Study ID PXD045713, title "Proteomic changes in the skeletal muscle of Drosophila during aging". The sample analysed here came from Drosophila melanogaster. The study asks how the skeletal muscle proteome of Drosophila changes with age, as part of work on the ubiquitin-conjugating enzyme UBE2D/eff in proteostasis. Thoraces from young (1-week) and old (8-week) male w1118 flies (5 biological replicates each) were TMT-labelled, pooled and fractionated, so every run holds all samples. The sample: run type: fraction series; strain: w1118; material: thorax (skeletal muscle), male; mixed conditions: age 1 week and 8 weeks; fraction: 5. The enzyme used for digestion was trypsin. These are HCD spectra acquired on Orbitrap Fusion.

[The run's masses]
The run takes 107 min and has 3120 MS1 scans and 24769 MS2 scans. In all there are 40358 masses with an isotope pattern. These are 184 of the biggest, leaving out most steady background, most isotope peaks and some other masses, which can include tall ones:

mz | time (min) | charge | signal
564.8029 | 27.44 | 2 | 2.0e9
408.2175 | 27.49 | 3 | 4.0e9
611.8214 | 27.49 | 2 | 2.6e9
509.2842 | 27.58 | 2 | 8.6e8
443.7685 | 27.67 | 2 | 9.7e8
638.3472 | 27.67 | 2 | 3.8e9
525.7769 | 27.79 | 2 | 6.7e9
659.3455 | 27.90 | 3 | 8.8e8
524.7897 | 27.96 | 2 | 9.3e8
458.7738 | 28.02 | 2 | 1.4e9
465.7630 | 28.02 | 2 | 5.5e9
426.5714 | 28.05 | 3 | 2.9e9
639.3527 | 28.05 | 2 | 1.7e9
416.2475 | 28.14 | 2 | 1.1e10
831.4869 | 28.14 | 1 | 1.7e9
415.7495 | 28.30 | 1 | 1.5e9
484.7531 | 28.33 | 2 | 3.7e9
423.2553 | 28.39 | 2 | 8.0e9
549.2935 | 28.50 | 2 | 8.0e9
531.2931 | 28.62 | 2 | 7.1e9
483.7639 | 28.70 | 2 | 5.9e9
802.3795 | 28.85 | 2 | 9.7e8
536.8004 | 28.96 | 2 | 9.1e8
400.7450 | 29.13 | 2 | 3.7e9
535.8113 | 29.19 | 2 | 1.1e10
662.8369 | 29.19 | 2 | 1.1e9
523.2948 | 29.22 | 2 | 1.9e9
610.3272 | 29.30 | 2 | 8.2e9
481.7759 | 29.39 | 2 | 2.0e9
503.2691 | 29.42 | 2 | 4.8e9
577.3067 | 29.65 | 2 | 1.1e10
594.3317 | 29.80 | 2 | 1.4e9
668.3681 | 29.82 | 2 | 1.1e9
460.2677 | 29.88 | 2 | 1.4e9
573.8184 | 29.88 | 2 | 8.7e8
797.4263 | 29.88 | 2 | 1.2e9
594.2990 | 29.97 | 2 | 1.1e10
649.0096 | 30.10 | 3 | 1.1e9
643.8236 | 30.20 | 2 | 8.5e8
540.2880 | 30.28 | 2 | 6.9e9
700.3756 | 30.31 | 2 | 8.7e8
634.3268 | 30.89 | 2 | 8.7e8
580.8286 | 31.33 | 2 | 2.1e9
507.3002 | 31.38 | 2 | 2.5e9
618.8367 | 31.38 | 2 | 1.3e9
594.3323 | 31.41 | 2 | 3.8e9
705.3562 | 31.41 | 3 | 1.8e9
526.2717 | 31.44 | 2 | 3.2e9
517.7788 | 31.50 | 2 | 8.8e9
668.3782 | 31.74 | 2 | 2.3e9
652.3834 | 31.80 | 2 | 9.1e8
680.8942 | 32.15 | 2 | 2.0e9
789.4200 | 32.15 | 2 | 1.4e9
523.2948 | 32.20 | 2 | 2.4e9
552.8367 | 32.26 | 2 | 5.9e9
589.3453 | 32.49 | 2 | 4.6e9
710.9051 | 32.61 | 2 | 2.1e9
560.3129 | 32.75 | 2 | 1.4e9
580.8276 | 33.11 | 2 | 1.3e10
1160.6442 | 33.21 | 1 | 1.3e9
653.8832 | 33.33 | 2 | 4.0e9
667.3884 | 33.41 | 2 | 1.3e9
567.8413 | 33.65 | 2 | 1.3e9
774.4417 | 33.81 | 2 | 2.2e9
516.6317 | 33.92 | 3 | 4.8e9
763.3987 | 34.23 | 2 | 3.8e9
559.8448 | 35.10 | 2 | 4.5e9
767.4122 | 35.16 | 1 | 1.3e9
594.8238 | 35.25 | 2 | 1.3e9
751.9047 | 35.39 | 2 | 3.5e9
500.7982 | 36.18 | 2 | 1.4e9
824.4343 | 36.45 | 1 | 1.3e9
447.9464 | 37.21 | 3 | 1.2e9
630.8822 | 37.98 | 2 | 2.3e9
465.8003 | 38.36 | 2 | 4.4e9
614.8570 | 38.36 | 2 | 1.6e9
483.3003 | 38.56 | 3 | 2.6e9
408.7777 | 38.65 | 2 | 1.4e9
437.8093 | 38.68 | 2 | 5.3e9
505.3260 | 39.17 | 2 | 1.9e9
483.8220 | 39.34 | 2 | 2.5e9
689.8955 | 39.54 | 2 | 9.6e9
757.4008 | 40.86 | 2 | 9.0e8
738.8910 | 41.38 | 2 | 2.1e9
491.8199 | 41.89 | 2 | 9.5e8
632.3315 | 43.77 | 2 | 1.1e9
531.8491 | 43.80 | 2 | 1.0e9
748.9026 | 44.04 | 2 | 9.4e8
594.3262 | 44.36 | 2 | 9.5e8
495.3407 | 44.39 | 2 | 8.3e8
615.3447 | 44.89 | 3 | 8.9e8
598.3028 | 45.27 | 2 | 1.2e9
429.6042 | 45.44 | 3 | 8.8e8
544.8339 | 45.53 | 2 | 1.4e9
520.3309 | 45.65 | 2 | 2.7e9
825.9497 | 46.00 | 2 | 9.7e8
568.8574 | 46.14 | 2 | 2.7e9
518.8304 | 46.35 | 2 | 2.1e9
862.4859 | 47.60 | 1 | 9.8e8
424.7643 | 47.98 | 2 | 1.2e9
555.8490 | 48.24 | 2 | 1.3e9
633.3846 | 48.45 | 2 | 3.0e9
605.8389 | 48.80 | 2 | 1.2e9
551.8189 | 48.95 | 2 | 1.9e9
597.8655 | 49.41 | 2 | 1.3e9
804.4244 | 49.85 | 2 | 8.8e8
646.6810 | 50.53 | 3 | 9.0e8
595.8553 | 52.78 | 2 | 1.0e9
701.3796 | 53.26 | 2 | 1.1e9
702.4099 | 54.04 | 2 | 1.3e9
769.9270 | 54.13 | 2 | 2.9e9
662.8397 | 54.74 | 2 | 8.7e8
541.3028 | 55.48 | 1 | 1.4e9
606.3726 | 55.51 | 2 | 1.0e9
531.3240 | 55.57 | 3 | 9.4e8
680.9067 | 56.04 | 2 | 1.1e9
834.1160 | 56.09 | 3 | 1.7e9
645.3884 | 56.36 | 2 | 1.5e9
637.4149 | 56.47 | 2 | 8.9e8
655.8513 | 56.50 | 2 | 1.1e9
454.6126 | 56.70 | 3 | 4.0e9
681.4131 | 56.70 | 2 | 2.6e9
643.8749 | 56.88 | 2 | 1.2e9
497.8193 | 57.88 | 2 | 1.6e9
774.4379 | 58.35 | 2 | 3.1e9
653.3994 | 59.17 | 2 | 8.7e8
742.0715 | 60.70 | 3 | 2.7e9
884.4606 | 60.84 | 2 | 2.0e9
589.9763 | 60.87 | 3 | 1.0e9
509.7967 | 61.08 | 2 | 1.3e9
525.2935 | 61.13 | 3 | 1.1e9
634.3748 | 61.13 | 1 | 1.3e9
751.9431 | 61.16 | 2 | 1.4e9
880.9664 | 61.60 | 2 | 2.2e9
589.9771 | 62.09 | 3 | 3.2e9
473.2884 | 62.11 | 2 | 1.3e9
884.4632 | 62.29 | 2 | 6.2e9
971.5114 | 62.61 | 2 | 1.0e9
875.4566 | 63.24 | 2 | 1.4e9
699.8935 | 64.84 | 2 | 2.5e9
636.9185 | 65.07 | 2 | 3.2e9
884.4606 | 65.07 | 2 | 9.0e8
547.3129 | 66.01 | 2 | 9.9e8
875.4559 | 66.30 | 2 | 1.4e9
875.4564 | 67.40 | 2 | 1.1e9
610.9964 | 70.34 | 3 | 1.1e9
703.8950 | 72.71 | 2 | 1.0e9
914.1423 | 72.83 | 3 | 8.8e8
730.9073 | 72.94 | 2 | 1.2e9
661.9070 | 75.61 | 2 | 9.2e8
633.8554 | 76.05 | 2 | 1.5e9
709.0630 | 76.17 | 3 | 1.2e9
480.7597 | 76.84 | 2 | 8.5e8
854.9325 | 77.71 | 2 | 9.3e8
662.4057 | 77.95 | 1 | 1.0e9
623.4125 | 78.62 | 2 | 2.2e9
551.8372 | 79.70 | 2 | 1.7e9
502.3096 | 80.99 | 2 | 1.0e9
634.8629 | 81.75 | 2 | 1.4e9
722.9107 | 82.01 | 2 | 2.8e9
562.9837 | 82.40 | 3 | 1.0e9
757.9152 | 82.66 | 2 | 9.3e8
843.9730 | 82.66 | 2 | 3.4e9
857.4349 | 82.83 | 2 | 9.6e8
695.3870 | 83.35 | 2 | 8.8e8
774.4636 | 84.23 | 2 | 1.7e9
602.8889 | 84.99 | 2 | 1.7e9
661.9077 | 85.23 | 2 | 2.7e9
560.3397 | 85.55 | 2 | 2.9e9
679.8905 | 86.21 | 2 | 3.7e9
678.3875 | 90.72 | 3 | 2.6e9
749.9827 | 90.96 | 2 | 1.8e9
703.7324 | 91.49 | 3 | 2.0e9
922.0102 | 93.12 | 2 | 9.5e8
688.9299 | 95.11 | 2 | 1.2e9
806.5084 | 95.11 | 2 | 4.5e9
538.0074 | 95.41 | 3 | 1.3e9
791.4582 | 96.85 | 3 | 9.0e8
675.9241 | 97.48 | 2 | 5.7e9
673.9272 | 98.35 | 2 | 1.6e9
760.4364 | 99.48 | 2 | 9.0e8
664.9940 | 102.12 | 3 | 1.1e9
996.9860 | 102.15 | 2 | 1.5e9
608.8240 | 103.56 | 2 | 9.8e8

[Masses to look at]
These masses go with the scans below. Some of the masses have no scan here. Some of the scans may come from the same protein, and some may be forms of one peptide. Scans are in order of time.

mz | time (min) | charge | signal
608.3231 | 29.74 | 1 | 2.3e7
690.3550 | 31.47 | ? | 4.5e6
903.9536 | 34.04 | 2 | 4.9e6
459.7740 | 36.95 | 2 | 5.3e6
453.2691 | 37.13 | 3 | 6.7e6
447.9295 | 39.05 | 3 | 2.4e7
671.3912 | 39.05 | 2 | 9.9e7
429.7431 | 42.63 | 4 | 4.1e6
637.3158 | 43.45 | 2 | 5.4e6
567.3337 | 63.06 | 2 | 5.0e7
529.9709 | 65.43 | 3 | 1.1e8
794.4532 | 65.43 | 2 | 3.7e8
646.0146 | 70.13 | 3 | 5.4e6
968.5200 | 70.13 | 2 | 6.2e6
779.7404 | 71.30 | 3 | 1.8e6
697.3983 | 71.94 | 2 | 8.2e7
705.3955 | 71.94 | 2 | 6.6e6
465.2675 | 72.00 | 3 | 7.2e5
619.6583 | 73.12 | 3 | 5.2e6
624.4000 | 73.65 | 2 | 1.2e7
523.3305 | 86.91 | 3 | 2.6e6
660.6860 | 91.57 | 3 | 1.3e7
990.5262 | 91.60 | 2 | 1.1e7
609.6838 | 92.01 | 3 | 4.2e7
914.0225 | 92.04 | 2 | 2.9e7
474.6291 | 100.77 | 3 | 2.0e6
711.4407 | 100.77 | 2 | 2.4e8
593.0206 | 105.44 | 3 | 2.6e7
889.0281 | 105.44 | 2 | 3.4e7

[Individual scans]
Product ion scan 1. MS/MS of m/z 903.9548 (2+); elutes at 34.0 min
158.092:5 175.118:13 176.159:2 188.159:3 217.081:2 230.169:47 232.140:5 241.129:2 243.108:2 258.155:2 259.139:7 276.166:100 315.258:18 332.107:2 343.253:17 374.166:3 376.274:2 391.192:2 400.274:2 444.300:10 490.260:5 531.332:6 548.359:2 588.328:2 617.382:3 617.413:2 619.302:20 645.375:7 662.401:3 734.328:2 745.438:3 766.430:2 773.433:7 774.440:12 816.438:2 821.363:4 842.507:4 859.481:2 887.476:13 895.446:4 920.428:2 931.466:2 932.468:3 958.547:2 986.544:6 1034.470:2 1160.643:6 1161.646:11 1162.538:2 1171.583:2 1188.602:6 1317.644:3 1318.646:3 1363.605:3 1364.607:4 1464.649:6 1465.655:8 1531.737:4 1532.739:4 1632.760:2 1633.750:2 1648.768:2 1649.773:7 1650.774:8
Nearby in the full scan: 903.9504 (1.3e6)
Interpreted peaks:
276.166 y2
230.169 cleaved tag
619.302 y5
315.258 a1
343.253 b1
175.118 y1
887.476 b6
444.300 b2
1465.655 y13 iso1
773.433 b5
259.139 y2-17
645.375 b4
531.332 b3
1464.649 y13
1188.602 b9
986.544 b7
158.092 y1-17
490.260 y4
1532.739 b12 iso1
895.446 precursor-17^2+
821.363 y7
1531.737 b12
1364.607 y12 iso1
1363.605 y12
1318.646 b10 iso1
374.166 y3-17
617.382 a4
1317.644 b10
745.438 a5
859.481 a6
391.192 y3
1034.470 y9
243.108 internal NQ
332.107 internal SDE
920.428 y8
258.155 y2-18
958.547 a7
734.328 y6
1162.538 y10
217.081 internal DT
1171.583 b9-17
Putative peptide: [+229.1629]-ITSNQNVSDEVDTR
Match confidence: 0.99
Source protein: IP11112p (Dmel\CG15546, Q9VA30)

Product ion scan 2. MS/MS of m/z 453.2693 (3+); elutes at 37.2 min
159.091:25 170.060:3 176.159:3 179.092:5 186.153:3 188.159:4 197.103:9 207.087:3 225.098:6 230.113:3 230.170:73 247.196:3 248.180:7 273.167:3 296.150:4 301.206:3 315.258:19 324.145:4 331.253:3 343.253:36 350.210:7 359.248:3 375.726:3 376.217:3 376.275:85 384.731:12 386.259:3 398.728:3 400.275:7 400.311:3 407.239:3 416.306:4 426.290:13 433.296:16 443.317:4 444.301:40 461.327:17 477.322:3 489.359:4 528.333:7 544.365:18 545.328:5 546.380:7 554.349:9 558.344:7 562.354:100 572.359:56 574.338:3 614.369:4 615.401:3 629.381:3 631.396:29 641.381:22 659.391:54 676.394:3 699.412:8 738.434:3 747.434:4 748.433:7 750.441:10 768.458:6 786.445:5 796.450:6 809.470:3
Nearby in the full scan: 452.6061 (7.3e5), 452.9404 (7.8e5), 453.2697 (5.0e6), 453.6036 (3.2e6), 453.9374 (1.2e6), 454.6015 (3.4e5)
Interpreted peaks:
562.354 y2
376.275 y1
230.170 cleaved tag
572.359 b3
659.391 b4
444.301 b2
343.253 b1
631.396 a4
159.091 imm(W)
641.381 b4-18
315.258 a1
544.365 a3
426.290 b2-18
197.103 internal SH-28
554.349 b3-18
699.412 y3
350.210 y3^2+
225.098 internal SH
768.458 a5
796.450 b5
786.445 y4
545.328 y2-17
296.150 internal HW-28
416.306 a2
324.145 internal HW
359.248 y1-17
273.167 y2-17^2+
207.087 internal SH-18
230.113 internal TQ
398.728 b5^2+
Putative peptide: [+229.1629]-ITQSHWK[+229.1629]
Match confidence: 0.99
Source protein: NIF3-like protein 1 (anon-35F/36A, Q9NK57)

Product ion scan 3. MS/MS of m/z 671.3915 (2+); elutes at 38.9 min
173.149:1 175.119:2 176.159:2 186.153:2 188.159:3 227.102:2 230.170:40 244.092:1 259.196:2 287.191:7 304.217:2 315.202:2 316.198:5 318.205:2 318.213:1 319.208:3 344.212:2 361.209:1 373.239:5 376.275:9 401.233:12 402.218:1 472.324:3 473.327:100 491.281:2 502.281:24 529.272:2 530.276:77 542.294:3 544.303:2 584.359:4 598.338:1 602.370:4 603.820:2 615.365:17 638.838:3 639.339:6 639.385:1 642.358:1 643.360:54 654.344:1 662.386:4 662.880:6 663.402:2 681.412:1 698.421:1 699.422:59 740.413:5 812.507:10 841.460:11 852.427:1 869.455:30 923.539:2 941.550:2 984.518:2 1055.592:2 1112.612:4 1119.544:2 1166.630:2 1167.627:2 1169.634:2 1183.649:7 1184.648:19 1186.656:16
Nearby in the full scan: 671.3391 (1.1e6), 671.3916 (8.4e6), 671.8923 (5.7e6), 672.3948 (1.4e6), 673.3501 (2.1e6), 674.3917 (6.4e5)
Interpreted peaks:
473.327 y2
530.276 b3
699.422 y4
643.360 b4
230.170 cleaved tag
869.455 b6
502.281 a3
615.365 a4
401.233 b2
841.460 a6
812.507 y5
376.275 y1
287.191 b1
662.880 precursor-17^2+
740.413 b5
373.239 a2
662.386 precursor-18^2+
602.370 y3
584.359 y3-18
227.102 internal PE
259.196 a1
1055.592 y7
923.539 y6-18
941.550 y6
852.427 b6-17
244.092 internal NE
681.412 y4-18
Putative peptide: [+229.1629]-GNELPEPK[+229.1629]
Match confidence: 0.99
Source protein: Atlastin (atl, Q9VC57)

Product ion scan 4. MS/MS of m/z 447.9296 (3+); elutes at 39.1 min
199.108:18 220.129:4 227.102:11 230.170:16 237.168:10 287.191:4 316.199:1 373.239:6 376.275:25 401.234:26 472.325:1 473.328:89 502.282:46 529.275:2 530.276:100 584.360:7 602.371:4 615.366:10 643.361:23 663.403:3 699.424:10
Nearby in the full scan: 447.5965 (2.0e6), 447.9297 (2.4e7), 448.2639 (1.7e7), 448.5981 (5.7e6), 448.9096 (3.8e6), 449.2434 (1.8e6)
The same neutral mass as scan 3, at another charge and at about the same time. Recurring here: that scan's b1, b2, b3, b4, y1, y2, y3 and y4.
Interpreted peaks:
530.276 b3
473.328 y2
502.282 a3
401.234 b2
376.275 y1
643.361 b4
199.108 internal PE-28
230.170 cleaved tag
227.102 internal PE
615.366 a4
237.168 y2^2+
699.424 y4
584.360 y3-18
373.239 a2
287.191 b1
602.371 y3
Putative peptide: [+229.1629]-GNELPEPK[+229.1629]
Match confidence: 0.99
Source protein: Atlastin (atl, Q9VC57)

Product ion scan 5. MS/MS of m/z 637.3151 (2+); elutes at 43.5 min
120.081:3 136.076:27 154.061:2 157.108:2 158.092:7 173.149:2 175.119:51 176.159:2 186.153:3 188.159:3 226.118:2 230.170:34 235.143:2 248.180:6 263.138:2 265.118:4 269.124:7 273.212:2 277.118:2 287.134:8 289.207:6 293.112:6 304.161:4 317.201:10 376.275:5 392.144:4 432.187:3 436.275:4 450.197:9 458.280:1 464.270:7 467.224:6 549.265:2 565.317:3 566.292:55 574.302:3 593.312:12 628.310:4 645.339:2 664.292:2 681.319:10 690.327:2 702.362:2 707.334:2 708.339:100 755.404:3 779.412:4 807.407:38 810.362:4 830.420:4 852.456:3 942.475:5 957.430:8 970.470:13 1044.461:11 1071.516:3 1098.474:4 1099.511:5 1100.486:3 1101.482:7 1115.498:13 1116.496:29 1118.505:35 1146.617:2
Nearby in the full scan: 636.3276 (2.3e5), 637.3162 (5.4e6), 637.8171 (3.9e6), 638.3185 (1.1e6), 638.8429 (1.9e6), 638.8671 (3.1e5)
Interpreted peaks:
708.339 b4
566.292 y4
175.119 y1
807.407 b5
230.170 cleaved tag
136.076 imm(Y)
970.470 b6
593.312 b3
681.319 y5
317.201 b1
450.197 y3-17
287.134 y2-17
957.430 y7
158.092 y1-17
464.270 b2
289.207 a1
467.224 y3
293.112 internal YE
1099.511 b7
942.475 a6
304.161 y2
810.362 y6
779.412 a5
628.310 precursor-18^2+
265.118 internal YE-28
392.144 internal FED
436.275 a2
565.317 a3
120.081 imm(F)
1071.516 a7
664.292 y5-17
235.143 internal VY-28
690.327 b4-18
549.265 y4-17
263.138 internal VY
157.108 y1-18
277.118 internal FE
Putative peptide: [+229.1629]-SFEDVYER
Match confidence: 0.99
Source protein: Prominin-like protein (promL, P82295)

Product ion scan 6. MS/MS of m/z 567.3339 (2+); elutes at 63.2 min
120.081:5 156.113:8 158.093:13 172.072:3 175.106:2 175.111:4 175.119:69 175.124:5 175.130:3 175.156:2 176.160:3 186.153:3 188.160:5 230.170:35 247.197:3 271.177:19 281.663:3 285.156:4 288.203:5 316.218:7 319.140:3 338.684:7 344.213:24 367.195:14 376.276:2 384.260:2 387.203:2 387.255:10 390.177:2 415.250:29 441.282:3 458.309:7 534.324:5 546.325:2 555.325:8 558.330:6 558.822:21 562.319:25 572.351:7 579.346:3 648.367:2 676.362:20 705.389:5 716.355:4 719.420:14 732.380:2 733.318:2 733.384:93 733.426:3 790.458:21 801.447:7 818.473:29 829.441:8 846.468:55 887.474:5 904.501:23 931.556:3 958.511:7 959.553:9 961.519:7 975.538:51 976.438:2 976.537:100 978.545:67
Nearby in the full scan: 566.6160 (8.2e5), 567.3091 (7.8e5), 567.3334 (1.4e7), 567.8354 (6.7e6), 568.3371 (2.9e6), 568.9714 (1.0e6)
Interpreted peaks:
733.384 b5
175.119 y1
846.468 b6
230.170 cleaved tag
818.473 a6
415.250 b2
562.319 b3
344.213 b1
790.458 y7
558.822 precursor-17^2+
676.362 b4
271.177 y2-17
719.420 y6
158.093 y1-17
387.255 a2
959.553 b7
555.325 y5-17
829.441 b6-17
458.309 y4
316.218 a1
572.351 y5
558.330 precursor-18^2+
288.203 y2
120.081 imm(F)
705.389 a5
534.324 a3
285.156 internal NGL
716.355 b5-17
931.556 a7
319.140 internal FNG
172.072 internal NG
441.282 y4-17
384.260 y3-17
648.367 a4
390.177 internal AFNG
Putative peptide: [+229.1629]-NAFNGLLR
Match confidence: 0.99
Source protein: SD19372p (CG17224, Q8MRW0)

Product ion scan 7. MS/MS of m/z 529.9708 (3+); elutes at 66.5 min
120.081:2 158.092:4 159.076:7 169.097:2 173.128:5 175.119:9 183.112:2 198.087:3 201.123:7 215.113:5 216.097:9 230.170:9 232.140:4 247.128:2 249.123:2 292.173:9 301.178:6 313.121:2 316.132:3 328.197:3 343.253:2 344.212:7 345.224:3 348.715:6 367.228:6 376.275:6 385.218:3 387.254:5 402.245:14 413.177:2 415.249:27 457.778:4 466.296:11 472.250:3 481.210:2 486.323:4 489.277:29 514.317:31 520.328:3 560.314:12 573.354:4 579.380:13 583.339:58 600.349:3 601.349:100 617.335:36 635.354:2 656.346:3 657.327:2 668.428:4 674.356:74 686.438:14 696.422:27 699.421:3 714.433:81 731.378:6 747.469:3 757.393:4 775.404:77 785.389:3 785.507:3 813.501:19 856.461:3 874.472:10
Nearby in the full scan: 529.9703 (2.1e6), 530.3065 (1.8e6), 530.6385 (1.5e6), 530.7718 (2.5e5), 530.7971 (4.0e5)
Interpreted peaks:
601.349 b4
714.433 b5
775.404 y9
674.356 y8
583.339 b4-18
617.335 y7
514.317 b3
489.277 y5
415.249 b2
696.422 b5-18
813.501 b6
402.245 y4
686.438 a5
560.314 y6
874.472 y10
230.170 cleaved tag
175.119 y1
216.097 internal TGG
344.212 b1
159.076 internal TG
201.123 internal SL
387.254 a2
215.113 y2-17
173.128 internal SL-28
232.140 y2
757.393 y9-18
158.092 y1-17
486.323 a3
573.354 a4
856.461 y10-18
656.346 y8-18
345.224 y3
385.218 y4-17
472.250 y5-17
328.197 y3-17
785.507 a6
198.087 internal TGG-18
183.112 internal SL-18
657.327 y8-17
Putative peptide: [+229.1629]-NAVSLVTGGASGLGR
Match confidence: 0.99
Source protein: 3-hydroxyacyl-CoA dehydrogenase type-2 (scu, O18404)

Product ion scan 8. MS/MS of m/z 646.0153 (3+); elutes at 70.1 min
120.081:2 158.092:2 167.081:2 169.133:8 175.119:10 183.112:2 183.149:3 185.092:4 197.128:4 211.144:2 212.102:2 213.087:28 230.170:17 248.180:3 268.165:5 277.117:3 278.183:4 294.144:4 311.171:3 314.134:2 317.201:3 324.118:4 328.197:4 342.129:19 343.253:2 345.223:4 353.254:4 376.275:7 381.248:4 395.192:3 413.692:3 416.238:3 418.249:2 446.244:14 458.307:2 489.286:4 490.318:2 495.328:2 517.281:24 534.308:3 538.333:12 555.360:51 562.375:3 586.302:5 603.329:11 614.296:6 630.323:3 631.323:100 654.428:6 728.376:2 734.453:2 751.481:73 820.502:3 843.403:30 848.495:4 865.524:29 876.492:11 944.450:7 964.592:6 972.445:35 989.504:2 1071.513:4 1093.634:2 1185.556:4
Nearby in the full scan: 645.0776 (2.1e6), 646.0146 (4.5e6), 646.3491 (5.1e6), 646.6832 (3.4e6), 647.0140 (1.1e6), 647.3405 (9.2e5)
Interpreted peaks:
631.323 b4
751.481 y7
555.360 y5
972.445 b7
843.403 b6
865.524 y8
213.087 internal PD
517.281 b3
342.129 internal PDE
230.170 cleaved tag
446.244 b2
538.333 y5-17
603.329 a4
175.119 y1
169.133 internal PV-28
944.450 a7
614.296 b4-17
964.592 y9
654.428 y6
268.165 internal PLG
278.183 y5^2+
185.092 internal PD-28
1185.556 b9
381.248 internal PLGI
324.118 internal PDE-18
1071.513 b8
489.286 a3
345.223 y3
848.495 y8-17
197.128 internal PV
328.197 y3-17
317.201 b1
311.171 internal VNP
183.149 internal PL-28
458.307 y4
211.144 internal PL
1093.634 y10
734.453 y7-17
418.249 a2
212.102 internal NP
728.376 b5
158.092 y1-17
Putative peptide: [+229.1629]-SEANPDEVNPVPLGIR
Match confidence: 0.99
Source protein: Aminopeptidase (Dmel\CG11951, Q9VAM2)

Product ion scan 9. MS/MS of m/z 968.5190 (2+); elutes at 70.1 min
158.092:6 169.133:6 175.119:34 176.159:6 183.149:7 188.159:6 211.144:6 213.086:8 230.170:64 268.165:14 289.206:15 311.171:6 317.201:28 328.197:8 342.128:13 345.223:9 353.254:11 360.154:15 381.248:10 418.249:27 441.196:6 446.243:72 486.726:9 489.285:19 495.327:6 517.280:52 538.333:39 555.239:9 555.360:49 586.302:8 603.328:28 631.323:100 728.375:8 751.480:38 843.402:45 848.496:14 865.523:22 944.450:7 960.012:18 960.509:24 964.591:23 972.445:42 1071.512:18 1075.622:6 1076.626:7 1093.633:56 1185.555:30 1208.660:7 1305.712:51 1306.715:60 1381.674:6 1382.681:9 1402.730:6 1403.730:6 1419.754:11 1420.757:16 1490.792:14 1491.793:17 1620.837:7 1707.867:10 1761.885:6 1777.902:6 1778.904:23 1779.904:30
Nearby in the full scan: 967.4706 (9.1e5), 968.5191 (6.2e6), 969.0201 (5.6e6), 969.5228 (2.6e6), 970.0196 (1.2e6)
Same neutral mass as scan 8, at another charge and at about the same time. The peaks in common include scan 8's b9, y1, y3, y5, y7, y8, y9 and y10.
Interpreted peaks:
631.323 b4
446.243 b2
230.170 cleaved tag
1306.715 y12 iso1
1093.633 y10
517.280 b3
1305.712 y12
555.360 y5
843.402 b6
972.445 b7
538.333 y5-17
751.480 y7
175.119 y1
1185.555 b9
317.201 b1
603.328 a4
418.249 a2
960.509 precursor-17^2+ iso1
964.591 y9
865.523 y8
489.285 a3
1071.512 b8
960.012 precursor-17^2+
1491.793 y14 iso1
1420.757 y13 iso1
289.206 a1
268.165 internal PLG
848.496 y8-17
1490.792 y14
342.128 internal PDE
1419.754 y13
381.248 internal PLGI
555.239 internal PDEVN
345.223 y3
1382.681 b11 iso1
728.375 b5
328.197 y3-17
213.086 internal PD
1208.660 y11
944.450 a7
183.149 internal PL-28
1076.626 y10-18 iso1
1403.730 y13-17 iso1
311.171 internal VNP
1381.674 b11
158.092 y1-17
441.196 internal PDEV
211.144 internal PL
1075.622 y10-18
1402.730 y13-17
Putative peptide: [+229.1629]-SEANPDEVNPVPLGIR
Match confidence: 0.99
Source protein: Aminopeptidase (Dmel\CG11951, Q9VAM2)

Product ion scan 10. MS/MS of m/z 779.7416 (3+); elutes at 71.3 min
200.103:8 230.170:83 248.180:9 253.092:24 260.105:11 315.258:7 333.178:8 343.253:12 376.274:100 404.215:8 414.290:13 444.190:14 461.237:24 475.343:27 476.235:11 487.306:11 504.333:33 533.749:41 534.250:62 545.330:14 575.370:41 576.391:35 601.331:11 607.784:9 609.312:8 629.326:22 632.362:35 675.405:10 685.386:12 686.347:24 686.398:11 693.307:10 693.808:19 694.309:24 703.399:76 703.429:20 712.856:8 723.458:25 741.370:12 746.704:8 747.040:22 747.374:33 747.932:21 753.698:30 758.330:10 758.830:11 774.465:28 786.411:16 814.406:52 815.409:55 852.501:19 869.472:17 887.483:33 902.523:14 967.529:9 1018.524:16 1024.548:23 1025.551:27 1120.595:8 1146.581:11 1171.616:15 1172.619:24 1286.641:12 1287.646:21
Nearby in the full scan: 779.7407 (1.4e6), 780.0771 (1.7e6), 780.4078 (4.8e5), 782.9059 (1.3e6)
Interpreted peaks:
376.274 y1
230.170 cleaved tag
703.399 b5
575.370 y3
632.362 b4
504.333 y2
887.483 b7
774.465 y5
703.429 y4
869.472 b7-18
1018.524 b8
444.190 internal PSMQ
545.330 b3
902.523 y6
414.290 b2
1286.641 b11-18
685.386 b5-18
343.253 b1
1146.581 b9
686.398 y4-17
487.306 y2-17
675.405 a5
1120.595 y8
315.258 a1
Putative peptide: [+229.1629]-IAMSAPSMQASMQAQAQK[+229.1629]
Match confidence: 0.99
Source protein: High mobility group protein DSP1 (Dsp1, Q24537)

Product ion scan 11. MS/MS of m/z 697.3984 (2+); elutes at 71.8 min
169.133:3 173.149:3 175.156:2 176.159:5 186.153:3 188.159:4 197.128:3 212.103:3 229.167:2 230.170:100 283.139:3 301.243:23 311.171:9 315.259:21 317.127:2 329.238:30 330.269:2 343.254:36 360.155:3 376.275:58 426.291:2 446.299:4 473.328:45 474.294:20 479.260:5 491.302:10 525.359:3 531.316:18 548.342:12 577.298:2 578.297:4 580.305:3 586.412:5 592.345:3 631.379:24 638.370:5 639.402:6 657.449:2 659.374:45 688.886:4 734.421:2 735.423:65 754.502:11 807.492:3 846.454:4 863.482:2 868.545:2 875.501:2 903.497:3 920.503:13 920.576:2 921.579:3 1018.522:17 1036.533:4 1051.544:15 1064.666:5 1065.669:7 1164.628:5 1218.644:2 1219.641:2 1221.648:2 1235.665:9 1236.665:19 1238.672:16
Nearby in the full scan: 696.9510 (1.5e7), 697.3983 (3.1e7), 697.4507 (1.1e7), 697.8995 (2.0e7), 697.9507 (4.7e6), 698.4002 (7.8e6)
Interpreted peaks:
230.170 cleaved tag
735.423 y4
376.275 y1
659.374 b4
343.254 b1
631.379 a4
315.259 a1
474.294 b2
531.316 b3
1018.522 b7
1051.544 y7
920.503 y6
491.302 y2
638.370 y3
446.299 a2
688.886 precursor-17^2+
846.454 y5-17
903.497 b6
360.155 internal PFD
283.139 internal GQP
875.501 a6
863.482 y5
317.127 internal MGQ
Putative peptide: [+229.1629]-LMGQPFDK[+229.1629]
Match confidence: 0.99
Source protein: Troponin C, isoform 3 (TpnC73F, P47949)
Likely also present: [+229.1629]-VPVNPALPK[+229.1629], 2+, precursor 696.95. Ions: b2 426.291, y2 473.328, b3 525.359, y3 586.412, b4 639.402, y4 657.449, y5 754.502, b6 807.492, y6 868.545, b7 920.576, y8 1064.666

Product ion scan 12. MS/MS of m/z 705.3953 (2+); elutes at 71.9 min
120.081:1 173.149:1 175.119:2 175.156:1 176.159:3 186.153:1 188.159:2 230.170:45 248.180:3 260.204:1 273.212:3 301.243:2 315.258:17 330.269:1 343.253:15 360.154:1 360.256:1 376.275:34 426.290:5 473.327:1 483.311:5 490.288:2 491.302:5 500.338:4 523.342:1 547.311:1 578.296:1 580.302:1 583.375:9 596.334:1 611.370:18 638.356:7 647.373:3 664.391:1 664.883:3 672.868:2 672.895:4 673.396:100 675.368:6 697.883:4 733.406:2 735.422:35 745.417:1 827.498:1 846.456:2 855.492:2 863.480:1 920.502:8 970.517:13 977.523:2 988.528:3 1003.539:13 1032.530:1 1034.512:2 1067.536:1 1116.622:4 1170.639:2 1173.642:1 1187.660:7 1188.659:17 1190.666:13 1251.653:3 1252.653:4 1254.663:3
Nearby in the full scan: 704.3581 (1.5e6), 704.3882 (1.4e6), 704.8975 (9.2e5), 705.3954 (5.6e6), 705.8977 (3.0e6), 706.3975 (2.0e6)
Relative to scan 11, this peptide measures about 15.99 Da heavier. Recurring here: that scan's b1, y1, y2, y4, y5 and y6. Shifted by that mass: that scan's b2 to 490.288, b3 to 547.311, b4 to 675.368, b7 to 1034.512, y7 to 1067.536.
Interpreted peaks:
673.396 precursor-64^2+
230.170 cleaved tag
735.422 y4
376.275 y1
611.370 b4-64
315.258 a1
343.253 b1
970.517 b7-64
1003.539 y7-64
920.502 y6
675.368 b4
491.302 y2
426.290 b2-64
483.311 b3-64
647.373 a4
490.288 b2
1034.512 b7
855.492 b6-64
846.456 y5-17
547.311 b3
863.480 y5
360.154 internal PFD
1067.536 y7
120.081 imm(F)
Putative peptide: [+229.1629]-LM[+15.9949]GQPFDK[+229.1629]
Match confidence: 0.99
Source protein: Troponin C, isoform 3 (TpnC73F, P47949)

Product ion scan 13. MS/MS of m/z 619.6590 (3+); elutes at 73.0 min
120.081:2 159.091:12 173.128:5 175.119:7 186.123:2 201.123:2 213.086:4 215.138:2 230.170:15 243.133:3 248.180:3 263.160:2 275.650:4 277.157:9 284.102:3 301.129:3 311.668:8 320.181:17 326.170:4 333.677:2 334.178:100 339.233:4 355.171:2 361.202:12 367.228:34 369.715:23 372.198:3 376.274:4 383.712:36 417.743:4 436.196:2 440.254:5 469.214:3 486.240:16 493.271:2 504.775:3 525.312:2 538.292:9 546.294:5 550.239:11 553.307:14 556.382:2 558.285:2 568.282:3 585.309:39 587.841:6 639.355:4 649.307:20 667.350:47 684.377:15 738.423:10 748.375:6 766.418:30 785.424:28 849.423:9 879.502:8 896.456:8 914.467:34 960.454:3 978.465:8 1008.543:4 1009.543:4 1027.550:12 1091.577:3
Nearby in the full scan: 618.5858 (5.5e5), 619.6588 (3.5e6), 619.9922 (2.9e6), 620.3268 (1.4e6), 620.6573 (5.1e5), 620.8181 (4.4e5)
Interpreted peaks:
334.178 b3^2+
667.350 b3
585.309 y5-64
383.712 b4^2+
367.228 b1
914.467 y8-64
766.418 b4
785.424 y7-64
649.307 y5
486.240 y4-64
230.170 cleaved tag
684.377 y6-64
553.307 b2
1027.550 y9-64
159.091 imm(W)
550.239 y4
738.423 a4
277.157 b2^2+
849.423 y7
879.502 b5
978.465 y8
175.119 y1
748.375 y6
173.128 internal TV-28
440.254 b5^2+
546.294 b7-18^2+
339.233 a1
1009.543 b6 iso1
639.355 a3
1008.543 b6
372.198 y3-64
504.775 b6^2+
243.133 internal LE
1091.577 b7-18
301.129 internal WN
960.454 y8-18
525.312 a2
436.196 y3
201.123 internal TV
215.138 internal LE-28
Putative peptide: [+229.1629]-HWNVLETVVNNM[+15.9949]R
Match confidence: 0.99
Source protein: RH26533p (Dmel\CG31769, Q8SZK5)

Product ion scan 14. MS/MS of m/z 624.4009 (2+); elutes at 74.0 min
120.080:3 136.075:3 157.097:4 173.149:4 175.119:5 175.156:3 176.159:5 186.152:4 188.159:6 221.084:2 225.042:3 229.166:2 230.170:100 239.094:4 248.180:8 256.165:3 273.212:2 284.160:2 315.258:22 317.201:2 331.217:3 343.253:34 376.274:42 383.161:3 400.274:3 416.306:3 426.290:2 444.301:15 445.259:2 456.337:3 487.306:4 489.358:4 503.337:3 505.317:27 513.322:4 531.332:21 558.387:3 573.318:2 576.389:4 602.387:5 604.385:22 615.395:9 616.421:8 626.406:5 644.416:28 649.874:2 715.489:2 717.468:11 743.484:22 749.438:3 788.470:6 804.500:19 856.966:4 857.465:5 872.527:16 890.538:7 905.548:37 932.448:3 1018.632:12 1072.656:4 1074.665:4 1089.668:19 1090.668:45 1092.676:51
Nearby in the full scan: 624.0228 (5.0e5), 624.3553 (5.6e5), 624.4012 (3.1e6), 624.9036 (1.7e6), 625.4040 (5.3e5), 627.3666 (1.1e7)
Interpreted peaks:
230.170 cleaved tag
376.274 y1
905.548 y6
343.253 b1
644.416 b4
505.317 y2
743.484 b5
315.258 a1
604.385 y3
531.332 b3
804.500 y5
872.527 b6
444.301 b2
717.468 y4
615.395 precursor-18^2+
616.421 a4
626.406 b4-18
513.322 b3-18
487.306 y2-18
416.306 a2
503.337 a3
715.489 a5
426.290 b2-18
Putative peptide: [+229.1629]-LTSLVEK[+229.1629]
Match confidence: 0.99
Source protein: Prominin-like protein (promL, P82295)

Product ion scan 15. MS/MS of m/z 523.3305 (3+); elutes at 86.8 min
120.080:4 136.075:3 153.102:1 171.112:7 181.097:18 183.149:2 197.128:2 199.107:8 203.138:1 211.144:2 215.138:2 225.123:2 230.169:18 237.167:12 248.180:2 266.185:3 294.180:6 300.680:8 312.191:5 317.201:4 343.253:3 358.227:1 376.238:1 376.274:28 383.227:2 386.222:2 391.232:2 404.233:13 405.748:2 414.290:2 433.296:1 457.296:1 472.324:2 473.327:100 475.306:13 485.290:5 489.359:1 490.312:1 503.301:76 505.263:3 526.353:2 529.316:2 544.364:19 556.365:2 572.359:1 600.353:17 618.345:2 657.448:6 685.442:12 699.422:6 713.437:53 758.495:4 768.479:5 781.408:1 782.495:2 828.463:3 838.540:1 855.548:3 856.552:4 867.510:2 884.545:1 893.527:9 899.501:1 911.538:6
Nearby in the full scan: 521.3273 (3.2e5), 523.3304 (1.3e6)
Interpreted peaks:
473.327 y2
503.301 b3
713.437 b5
376.274 y1
544.364 y3
230.169 cleaved tag
181.097 internal PT-18
600.353 b4
404.233 b2
475.306 a3
237.167 y2^2+
685.442 a5
893.527 b7-18
199.107 internal PT
171.112 internal PT-28
911.538 b7
294.180 internal LPT-18
657.448 y4
312.191 internal LPT
485.290 b3-18
317.201 b1
758.495 y5
855.548 y6
183.149 internal PL-28
197.128 internal VP
383.227 internal PTLA
211.144 internal PL
526.353 y3-18
215.138 internal TL
386.222 b2-18
376.238 a2
572.359 a4
Putative peptide: [+229.1629]-SSVPLPTLAPK[+229.1629]
Match confidence: 0.99
Source protein: RH26533p (Dmel\CG31769, Q8SZK5)

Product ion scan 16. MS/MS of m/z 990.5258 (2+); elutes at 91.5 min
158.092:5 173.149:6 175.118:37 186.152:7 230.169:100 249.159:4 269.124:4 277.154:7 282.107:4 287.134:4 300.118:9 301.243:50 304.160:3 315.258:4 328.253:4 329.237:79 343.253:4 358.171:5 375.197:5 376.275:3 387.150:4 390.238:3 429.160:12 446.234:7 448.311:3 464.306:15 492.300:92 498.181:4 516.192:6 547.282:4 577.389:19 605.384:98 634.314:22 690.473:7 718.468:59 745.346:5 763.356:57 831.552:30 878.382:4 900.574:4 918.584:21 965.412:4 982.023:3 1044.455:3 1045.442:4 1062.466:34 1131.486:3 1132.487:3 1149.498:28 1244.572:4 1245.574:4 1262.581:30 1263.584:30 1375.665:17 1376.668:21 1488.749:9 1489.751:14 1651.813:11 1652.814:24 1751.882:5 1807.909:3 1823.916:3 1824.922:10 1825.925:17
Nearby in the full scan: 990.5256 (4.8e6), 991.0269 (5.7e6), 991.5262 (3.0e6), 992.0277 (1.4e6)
Interpreted peaks:
230.169 cleaved tag
605.384 b3
492.300 b2
329.237 b1
718.468 b4
763.356 y7
301.243 a1
175.118 y1
1062.466 y10
831.552 b5
1263.584 y12 iso1
1262.581 y12
1149.498 y11
634.314 y6
918.584 b6
1376.668 y13 iso1
577.389 a3
1375.665 y13
464.306 a2
1489.751 y14 iso1
429.160 internal PSDE
1651.813 y15
1488.749 y14
300.118 internal PSD
690.473 a4
446.234 y4
277.154 internal YL
516.192 internal PSDES
358.171 y3-17
745.346 y7-18
375.197 y3
158.092 y1-17
547.282 y5
249.159 internal YL-28
900.574 b6-18
287.134 y2-17
878.382 y8
965.412 y9
1245.574 y12-18 iso1
1244.572 y12-18
282.107 internal PSD-18
387.150 internal SPSD
1045.442 y10-17
1132.487 y11-18 iso1
1131.486 y11-18
390.238 internal YLI
304.160 y2
1044.455 y10-18
Putative peptide: [+229.1629]-VYLILSPSDESTAAER
Match confidence: 0.99
Source protein: Alpha-mannosidase (CG9468-RA, T2GG67)

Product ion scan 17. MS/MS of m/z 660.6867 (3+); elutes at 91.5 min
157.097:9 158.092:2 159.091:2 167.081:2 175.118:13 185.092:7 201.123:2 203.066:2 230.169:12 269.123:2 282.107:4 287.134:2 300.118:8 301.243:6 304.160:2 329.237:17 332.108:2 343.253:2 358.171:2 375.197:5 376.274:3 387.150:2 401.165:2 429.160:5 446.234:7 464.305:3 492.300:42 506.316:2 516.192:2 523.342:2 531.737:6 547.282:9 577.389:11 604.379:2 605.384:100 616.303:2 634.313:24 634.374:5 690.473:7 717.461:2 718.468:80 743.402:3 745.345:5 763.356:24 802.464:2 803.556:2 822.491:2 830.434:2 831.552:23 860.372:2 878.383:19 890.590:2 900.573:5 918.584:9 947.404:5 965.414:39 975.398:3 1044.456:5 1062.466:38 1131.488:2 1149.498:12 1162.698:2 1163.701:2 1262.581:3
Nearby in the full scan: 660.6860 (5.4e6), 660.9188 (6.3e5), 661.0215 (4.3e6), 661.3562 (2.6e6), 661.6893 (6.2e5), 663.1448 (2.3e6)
The same neutral mass as scan 16, at another charge and at about the same time. Shared peaks include scan 16's y5, y6, y7, y8, y9, y10, y11 and y12.
Interpreted peaks:
605.384 b3
718.468 b4
492.300 b2
965.414 y9
1062.466 y10
763.356 y7
634.313 y6
831.552 b5
878.383 y8
329.237 b1
175.118 y1
1149.498 y11
230.169 cleaved tag
577.389 a3
157.097 internal SP-28
918.584 b6
547.282 y5
300.118 internal PSD
690.473 a4
446.234 y4
185.092 internal SP
531.737 y10^2+
301.243 a1
947.404 y9-18
429.160 internal PSDE
1044.456 y10-18
745.345 y7-18
900.573 b6-18
375.197 y3
282.107 internal PSD-18
464.305 a2
1262.581 y12
358.171 y3-17
516.192 internal PSDES
304.160 y2
1131.488 y11-18
201.123 internal LS
890.590 a6
860.372 y8-18
287.134 y2-17
332.108 internal SDE
803.556 a5
167.081 internal SP-18
203.066 internal SD
158.092 y1-17
387.150 internal SPSD
616.303 y6-18
Putative peptide: [+229.1629]-VYLILSPSDESTAAER
Match confidence: 0.99
Source protein: Alpha-mannosidase (CG9468-RA, T2GG67)

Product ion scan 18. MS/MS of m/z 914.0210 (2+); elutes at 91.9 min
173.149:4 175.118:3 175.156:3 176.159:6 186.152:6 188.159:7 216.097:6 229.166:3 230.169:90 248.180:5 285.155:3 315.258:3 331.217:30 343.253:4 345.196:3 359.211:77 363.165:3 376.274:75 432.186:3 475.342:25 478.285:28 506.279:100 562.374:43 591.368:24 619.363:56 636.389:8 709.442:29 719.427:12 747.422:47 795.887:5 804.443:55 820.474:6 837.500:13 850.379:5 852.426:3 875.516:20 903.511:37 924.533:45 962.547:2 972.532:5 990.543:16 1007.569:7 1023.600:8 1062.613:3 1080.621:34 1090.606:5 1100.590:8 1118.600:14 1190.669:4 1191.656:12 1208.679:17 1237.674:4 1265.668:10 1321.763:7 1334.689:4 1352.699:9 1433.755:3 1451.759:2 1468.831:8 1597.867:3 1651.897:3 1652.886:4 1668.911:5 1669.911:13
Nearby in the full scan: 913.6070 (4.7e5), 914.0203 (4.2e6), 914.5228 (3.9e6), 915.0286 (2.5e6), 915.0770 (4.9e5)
Interpreted peaks:
506.279 b2
230.169 cleaved tag
359.211 b1
376.274 y1
619.363 b3
804.443 b5
747.422 b4
924.533 y6
562.374 y3
903.511 b6
1080.621 y8
331.217 a1
709.442 y4
478.285 a2
475.342 y2
591.368 a3
875.516 a6
1208.679 y9
990.543 b7
1118.600 b8
837.500 y5
719.427 a4
1191.656 y9-17
1265.668 b9
1352.699 b10
1023.600 y7
1468.831 y11
1100.590 b8-18
1321.763 y10
820.474 y5-17
216.097 internal SQ
1090.606 a8
972.532 b7-18
1334.689 b10-18
1190.669 y9-18
1237.674 a9
1433.755 b11-18
363.165 internal SQF
285.155 internal QGV
1062.613 y8-18
1451.759 b11
962.547 a7
Putative peptide: [+229.1629]-EFIQGVSQFSVK[+229.1629]
Match confidence: 0.99
Source protein: Calcineurin subunit B type 2 (CanB2, Q24214)

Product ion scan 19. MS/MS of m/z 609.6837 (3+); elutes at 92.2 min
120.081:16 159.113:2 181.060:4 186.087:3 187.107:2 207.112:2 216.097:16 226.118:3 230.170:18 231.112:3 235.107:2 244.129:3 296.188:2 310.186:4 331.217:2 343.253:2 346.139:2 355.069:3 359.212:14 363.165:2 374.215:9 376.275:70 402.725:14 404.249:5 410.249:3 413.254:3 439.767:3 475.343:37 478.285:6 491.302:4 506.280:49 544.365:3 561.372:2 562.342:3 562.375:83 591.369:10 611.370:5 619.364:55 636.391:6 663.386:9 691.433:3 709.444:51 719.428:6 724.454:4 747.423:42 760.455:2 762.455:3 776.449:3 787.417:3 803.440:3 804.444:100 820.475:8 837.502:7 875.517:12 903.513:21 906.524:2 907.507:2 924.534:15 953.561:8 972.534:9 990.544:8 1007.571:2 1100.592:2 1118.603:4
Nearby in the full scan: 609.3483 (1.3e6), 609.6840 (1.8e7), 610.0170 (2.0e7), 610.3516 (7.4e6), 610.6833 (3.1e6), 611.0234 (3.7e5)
The same neutral mass as scan 18, in a different charge state and at about the same time. The peaks in common include scan 18's b7, b8, y1, y2, y3, y4, y5 and y6.
Interpreted peaks:
804.444 b5
562.375 y3
376.275 y1
619.364 b3
709.444 y4
506.280 b2
747.423 b4
475.343 y2
903.513 b6
230.170 cleaved tag
120.081 imm(F)
216.097 internal SQ
924.534 y6
359.212 b1
875.517 a6
591.369 a3
972.534 b7-18
990.544 b7
820.475 y5-17
837.502 y5
478.285 a2
719.428 a4
1118.603 b8
226.118 internal GVS-18
691.433 y4-18
787.417 b5-17
410.249 y5-18^2+
186.087 internal QG
244.129 internal GVS
544.365 y3-18
776.449 a5
331.217 a1
907.507 y6-17
1100.592 b8-18
363.165 internal SQF
159.113 internal VS-28
235.107 internal FS
207.112 internal FS-28
906.524 y6-18
187.107 internal VS
Putative peptide: [+229.1629]-EFIQGVSQFSVK[+229.1629]
Match confidence: 0.99
Source protein: Calcineurin subunit B type 2 (CanB2, Q24214)

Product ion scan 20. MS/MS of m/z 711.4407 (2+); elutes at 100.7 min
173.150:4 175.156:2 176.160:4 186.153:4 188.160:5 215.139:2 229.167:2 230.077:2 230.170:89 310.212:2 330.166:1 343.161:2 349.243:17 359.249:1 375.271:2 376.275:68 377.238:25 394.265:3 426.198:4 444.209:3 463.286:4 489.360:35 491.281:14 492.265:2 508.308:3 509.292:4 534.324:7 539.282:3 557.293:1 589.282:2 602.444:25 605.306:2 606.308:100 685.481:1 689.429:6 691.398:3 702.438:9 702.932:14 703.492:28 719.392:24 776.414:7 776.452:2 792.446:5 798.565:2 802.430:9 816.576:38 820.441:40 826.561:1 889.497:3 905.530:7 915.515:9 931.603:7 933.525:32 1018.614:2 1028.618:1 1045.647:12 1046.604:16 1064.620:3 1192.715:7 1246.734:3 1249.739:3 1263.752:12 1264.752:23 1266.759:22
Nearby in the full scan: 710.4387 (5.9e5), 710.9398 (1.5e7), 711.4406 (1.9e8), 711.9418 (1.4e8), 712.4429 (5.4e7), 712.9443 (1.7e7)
Interpreted peaks:
606.308 b3
230.170 cleaved tag
376.275 y1
820.441 b5
816.576 y5
489.360 y2
933.525 b6
703.492 y4
602.444 y3
377.238 b1
719.392 b4
349.243 a1
1046.604 b7
702.932 precursor-17^2+
491.281 b2
1045.647 y7
915.515 b6-18
702.438 precursor-18^2+
802.430 b5-18
931.603 y6
905.530 a6
792.446 a5
463.286 a2
444.209 internal NDLT
691.398 a4
1018.614 a7
230.077 internal ND
589.282 b3-17
343.161 internal NDL
215.139 internal LT
798.565 y5-18
359.249 y1-17
685.481 y4-18
330.166 internal DLT
Putative peptide: [+229.1629]-FNDLTLIK[+229.1629]
Match confidence: 0.99
Source protein: BolA-like protein DDB_G0274169 (CG13621, Q9VC53)

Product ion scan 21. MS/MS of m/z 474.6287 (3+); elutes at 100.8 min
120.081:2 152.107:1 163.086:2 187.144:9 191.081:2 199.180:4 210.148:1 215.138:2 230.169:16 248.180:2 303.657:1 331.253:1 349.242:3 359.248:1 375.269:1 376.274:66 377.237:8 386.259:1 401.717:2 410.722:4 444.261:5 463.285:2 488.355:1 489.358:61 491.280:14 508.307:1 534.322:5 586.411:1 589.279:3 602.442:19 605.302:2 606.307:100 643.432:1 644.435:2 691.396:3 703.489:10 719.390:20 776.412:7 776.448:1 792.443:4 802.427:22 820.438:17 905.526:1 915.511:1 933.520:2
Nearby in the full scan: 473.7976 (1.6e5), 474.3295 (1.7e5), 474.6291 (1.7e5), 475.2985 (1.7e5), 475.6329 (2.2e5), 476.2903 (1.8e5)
The same neutral mass as scan 20, at another charge and at about the same time. The peaks in common include that scan's b3, b4, b5, b6, y1, y2, y3 and y4.
Interpreted peaks:
606.307 b3
376.274 y1
489.358 y2
802.427 b5-18
719.390 b4
602.442 y3
820.438 b5
230.169 cleaved tag
491.280 b2
703.489 y4
187.144 internal LT-28
377.237 b1
792.443 a5
349.242 a1
589.279 b3-17
691.396 a4
215.138 internal LT
120.081 imm(F)
933.520 b6
463.285 a2
359.248 y1-17
915.511 b6-18
905.526 a6
Putative peptide: [+229.1629]-FNDLTLIK[+229.1629]
Match confidence: 0.99
Source protein: BolA-like protein DDB_G0274169 (CG13621, Q9VC53)

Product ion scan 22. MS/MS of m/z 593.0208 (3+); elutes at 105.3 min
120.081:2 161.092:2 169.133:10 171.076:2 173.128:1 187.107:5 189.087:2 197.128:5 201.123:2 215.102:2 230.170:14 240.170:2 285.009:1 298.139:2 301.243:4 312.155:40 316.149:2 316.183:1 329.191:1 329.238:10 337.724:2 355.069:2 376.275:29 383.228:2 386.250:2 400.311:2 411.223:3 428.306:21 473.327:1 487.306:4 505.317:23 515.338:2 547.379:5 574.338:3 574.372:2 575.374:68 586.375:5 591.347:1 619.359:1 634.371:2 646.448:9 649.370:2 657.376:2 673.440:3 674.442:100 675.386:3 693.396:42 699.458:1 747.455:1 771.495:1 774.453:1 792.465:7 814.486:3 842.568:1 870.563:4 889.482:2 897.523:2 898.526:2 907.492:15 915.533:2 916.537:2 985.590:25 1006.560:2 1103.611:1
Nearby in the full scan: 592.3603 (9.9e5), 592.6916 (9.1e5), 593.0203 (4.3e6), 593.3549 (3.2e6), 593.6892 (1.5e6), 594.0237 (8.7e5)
Interpreted peaks:
674.442 b4
575.374 b3
693.396 y4
312.155 internal PVD
376.275 y1
985.590 b7
505.317 y2
428.306 b2
907.492 y6
230.170 cleaved tag
329.238 b1
169.133 internal VP-28
646.448 a4
792.465 y5
197.128 internal VP
187.107 internal VD-28
547.379 a3
870.563 b6
301.243 a1
487.306 y2-18
675.386 y4-18
574.338 y3-18
411.223 internal VPVD
316.149 internal DVT
189.087 internal TS
889.482 y6-18
1006.560 y7
120.081 imm(F)
171.076 internal TS-18
215.102 internal VD
400.311 a2
161.092 internal TS-28
201.123 internal VT
298.139 internal DVT-18
771.495 b5
173.128 internal VT-28
1103.611 y8
774.453 y5-18
842.568 a6
Putative peptide: [+229.1629]-VVFVPVDVTSEK[+229.1629]
Match confidence: 0.99
Source protein: 3-hydroxyacyl-CoA dehydrogenase type-2 (scu, O18404)

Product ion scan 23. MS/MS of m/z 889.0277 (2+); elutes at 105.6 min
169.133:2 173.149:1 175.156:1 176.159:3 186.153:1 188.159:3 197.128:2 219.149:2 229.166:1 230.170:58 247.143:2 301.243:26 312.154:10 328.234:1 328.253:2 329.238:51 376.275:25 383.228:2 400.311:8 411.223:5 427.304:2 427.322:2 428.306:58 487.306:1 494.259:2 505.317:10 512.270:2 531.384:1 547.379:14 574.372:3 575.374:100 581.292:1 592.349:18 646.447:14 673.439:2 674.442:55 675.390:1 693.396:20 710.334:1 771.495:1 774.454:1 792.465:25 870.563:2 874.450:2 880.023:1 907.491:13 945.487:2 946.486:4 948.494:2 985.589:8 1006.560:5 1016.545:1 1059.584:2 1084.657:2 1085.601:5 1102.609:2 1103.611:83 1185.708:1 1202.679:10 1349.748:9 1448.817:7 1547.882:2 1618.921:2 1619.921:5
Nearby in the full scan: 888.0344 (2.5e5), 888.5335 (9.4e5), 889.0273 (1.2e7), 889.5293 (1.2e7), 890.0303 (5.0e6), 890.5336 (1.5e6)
The same neutral mass as scan 22, at another charge and at about the same time. The peaks in common include that scan's b7, y1, y2, y4, y5, y6, y7 and y8.
Interpreted peaks:
575.374 b3
1103.611 y8
428.306 b2
230.170 cleaved tag
674.442 b4
329.238 b1
301.243 a1
376.275 y1
792.465 y5
693.396 y4
592.349 y3
547.379 a3
646.447 a4
907.491 y6
1202.679 y9
505.317 y2
312.154 internal PVD
1349.748 y10
985.589 b7
400.311 a2
1448.817 y11
1085.601 y8-18
411.223 internal VPVD
1006.560 y7
247.143 internal VF
169.133 internal VP-28
870.563 b6
512.270 internal PVDVT
197.128 internal VP
1084.657 b8
219.149 internal VF-28
675.390 y4-18
774.454 y5-18
487.306 y2-18
880.023 precursor-18^2+
1185.708 b9
771.495 b5
Putative peptide: [+229.1629]-VVFVPVDVTSEK[+229.1629]
Match confidence: 0.99
Source protein: 3-hydroxyacyl-CoA dehydrogenase type-2 (scu, O18404)

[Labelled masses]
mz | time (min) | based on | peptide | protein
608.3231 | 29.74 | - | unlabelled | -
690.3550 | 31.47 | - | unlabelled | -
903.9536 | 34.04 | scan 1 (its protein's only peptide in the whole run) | [+229.1629]-ITSNQNVSDEVDTR | IP11112p (Q9VA30) (rests on one peptide)
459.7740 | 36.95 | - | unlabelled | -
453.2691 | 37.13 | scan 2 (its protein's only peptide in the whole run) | [+229.1629]-ITQSHWK[+229.1629] | anon-35F/36A (rests on one peptide)
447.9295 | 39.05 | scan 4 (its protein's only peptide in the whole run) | [+229.1629]-GNELPEPK[+229.1629] | atl (rests on one peptide)
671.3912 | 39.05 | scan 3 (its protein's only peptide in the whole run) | [+229.1629]-GNELPEPK[+229.1629] | atl (rests on one peptide)
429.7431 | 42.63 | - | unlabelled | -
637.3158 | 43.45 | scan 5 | [+229.1629]-SFEDVYER | promL
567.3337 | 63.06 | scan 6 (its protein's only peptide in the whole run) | [+229.1629]-NAFNGLLR | SD19372p (Q8MRW0) (rests on one peptide)
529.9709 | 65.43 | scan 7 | [+229.1629]-NAVSLVTGGASGLGR | scu
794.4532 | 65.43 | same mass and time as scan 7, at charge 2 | [+229.1629]-NAVSLVTGGASGLGR | scu
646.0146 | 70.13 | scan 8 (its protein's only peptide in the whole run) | [+229.1629]-SEANPDEVNPVPLGIR | Aminopeptidase (Q9VAM2) (rests on one peptide)
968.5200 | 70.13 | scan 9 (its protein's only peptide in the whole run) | [+229.1629]-SEANPDEVNPVPLGIR | Aminopeptidase (Q9VAM2) (rests on one peptide)
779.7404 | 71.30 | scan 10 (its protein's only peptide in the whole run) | [+229.1629]-IAMSAPSMQASMQAQAQK[+229.1629] | Dsp1 (rests on one peptide)
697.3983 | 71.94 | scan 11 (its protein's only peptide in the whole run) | [+229.1629]-LMGQPFDK[+229.1629] | TpnC73F (rests on one peptide)
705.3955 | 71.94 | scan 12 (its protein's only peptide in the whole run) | [+229.1629]-LM[+15.9949]GQPFDK[+229.1629] | TpnC73F (rests on one peptide)
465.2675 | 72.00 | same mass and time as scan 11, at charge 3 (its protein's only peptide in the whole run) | [+229.1629]-LMGQPFDK[+229.1629] | TpnC73F (rests on one peptide)
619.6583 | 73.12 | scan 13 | [+229.1629]-HWNVLETVVNNM[+15.9949]R | RH26533p (Q8SZK5)
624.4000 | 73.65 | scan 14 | [+229.1629]-LTSLVEK[+229.1629] | promL
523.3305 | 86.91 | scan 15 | [+229.1629]-SSVPLPTLAPK[+229.1629] | RH26533p (Q8SZK5)
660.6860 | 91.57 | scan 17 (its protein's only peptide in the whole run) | [+229.1629]-VYLILSPSDESTAAER | Alpha-mannosidase (T2GG67) (rests on one peptide)
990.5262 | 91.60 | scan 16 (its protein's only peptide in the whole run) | [+229.1629]-VYLILSPSDESTAAER | Alpha-mannosidase (T2GG67) (rests on one peptide)
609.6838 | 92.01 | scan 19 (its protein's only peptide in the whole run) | [+229.1629]-EFIQGVSQFSVK[+229.1629] | CanB2 (rests on one peptide)
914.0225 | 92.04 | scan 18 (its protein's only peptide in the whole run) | [+229.1629]-EFIQGVSQFSVK[+229.1629] | CanB2 (rests on one peptide)
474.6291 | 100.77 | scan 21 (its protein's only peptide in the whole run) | [+229.1629]-FNDLTLIK[+229.1629] | BolA-like protein DDB_G0274169 (Q9VC53) (rests on one peptide)
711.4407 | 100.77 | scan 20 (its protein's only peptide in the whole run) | [+229.1629]-FNDLTLIK[+229.1629] | BolA-like protein DDB_G0274169 (Q9VC53) (rests on one peptide)
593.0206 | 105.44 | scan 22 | [+229.1629]-VVFVPVDVTSEK[+229.1629] | scu
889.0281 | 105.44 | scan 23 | [+229.1629]-VVFVPVDVTSEK[+229.1629] | scu

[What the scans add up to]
- Scans 5 and 14: 2 peptides of Prominin-like protein (promL, P82295). These scans cover residues 475-482 and 746-752 of its 1013 residues.
- Scans 7, 22 and 23: 2 peptides of 3-hydroxyacyl-CoA dehydrogenase type-2 (scu, O18404). These scans cover residues 4-18 and 52-63 of its 255 residues.
- Scans 13 and 15: 2 peptides of RH26533p (Dmel\CG31769, Q8SZK5). These scans cover residues 39-51 and 236-246 of its 311 residues.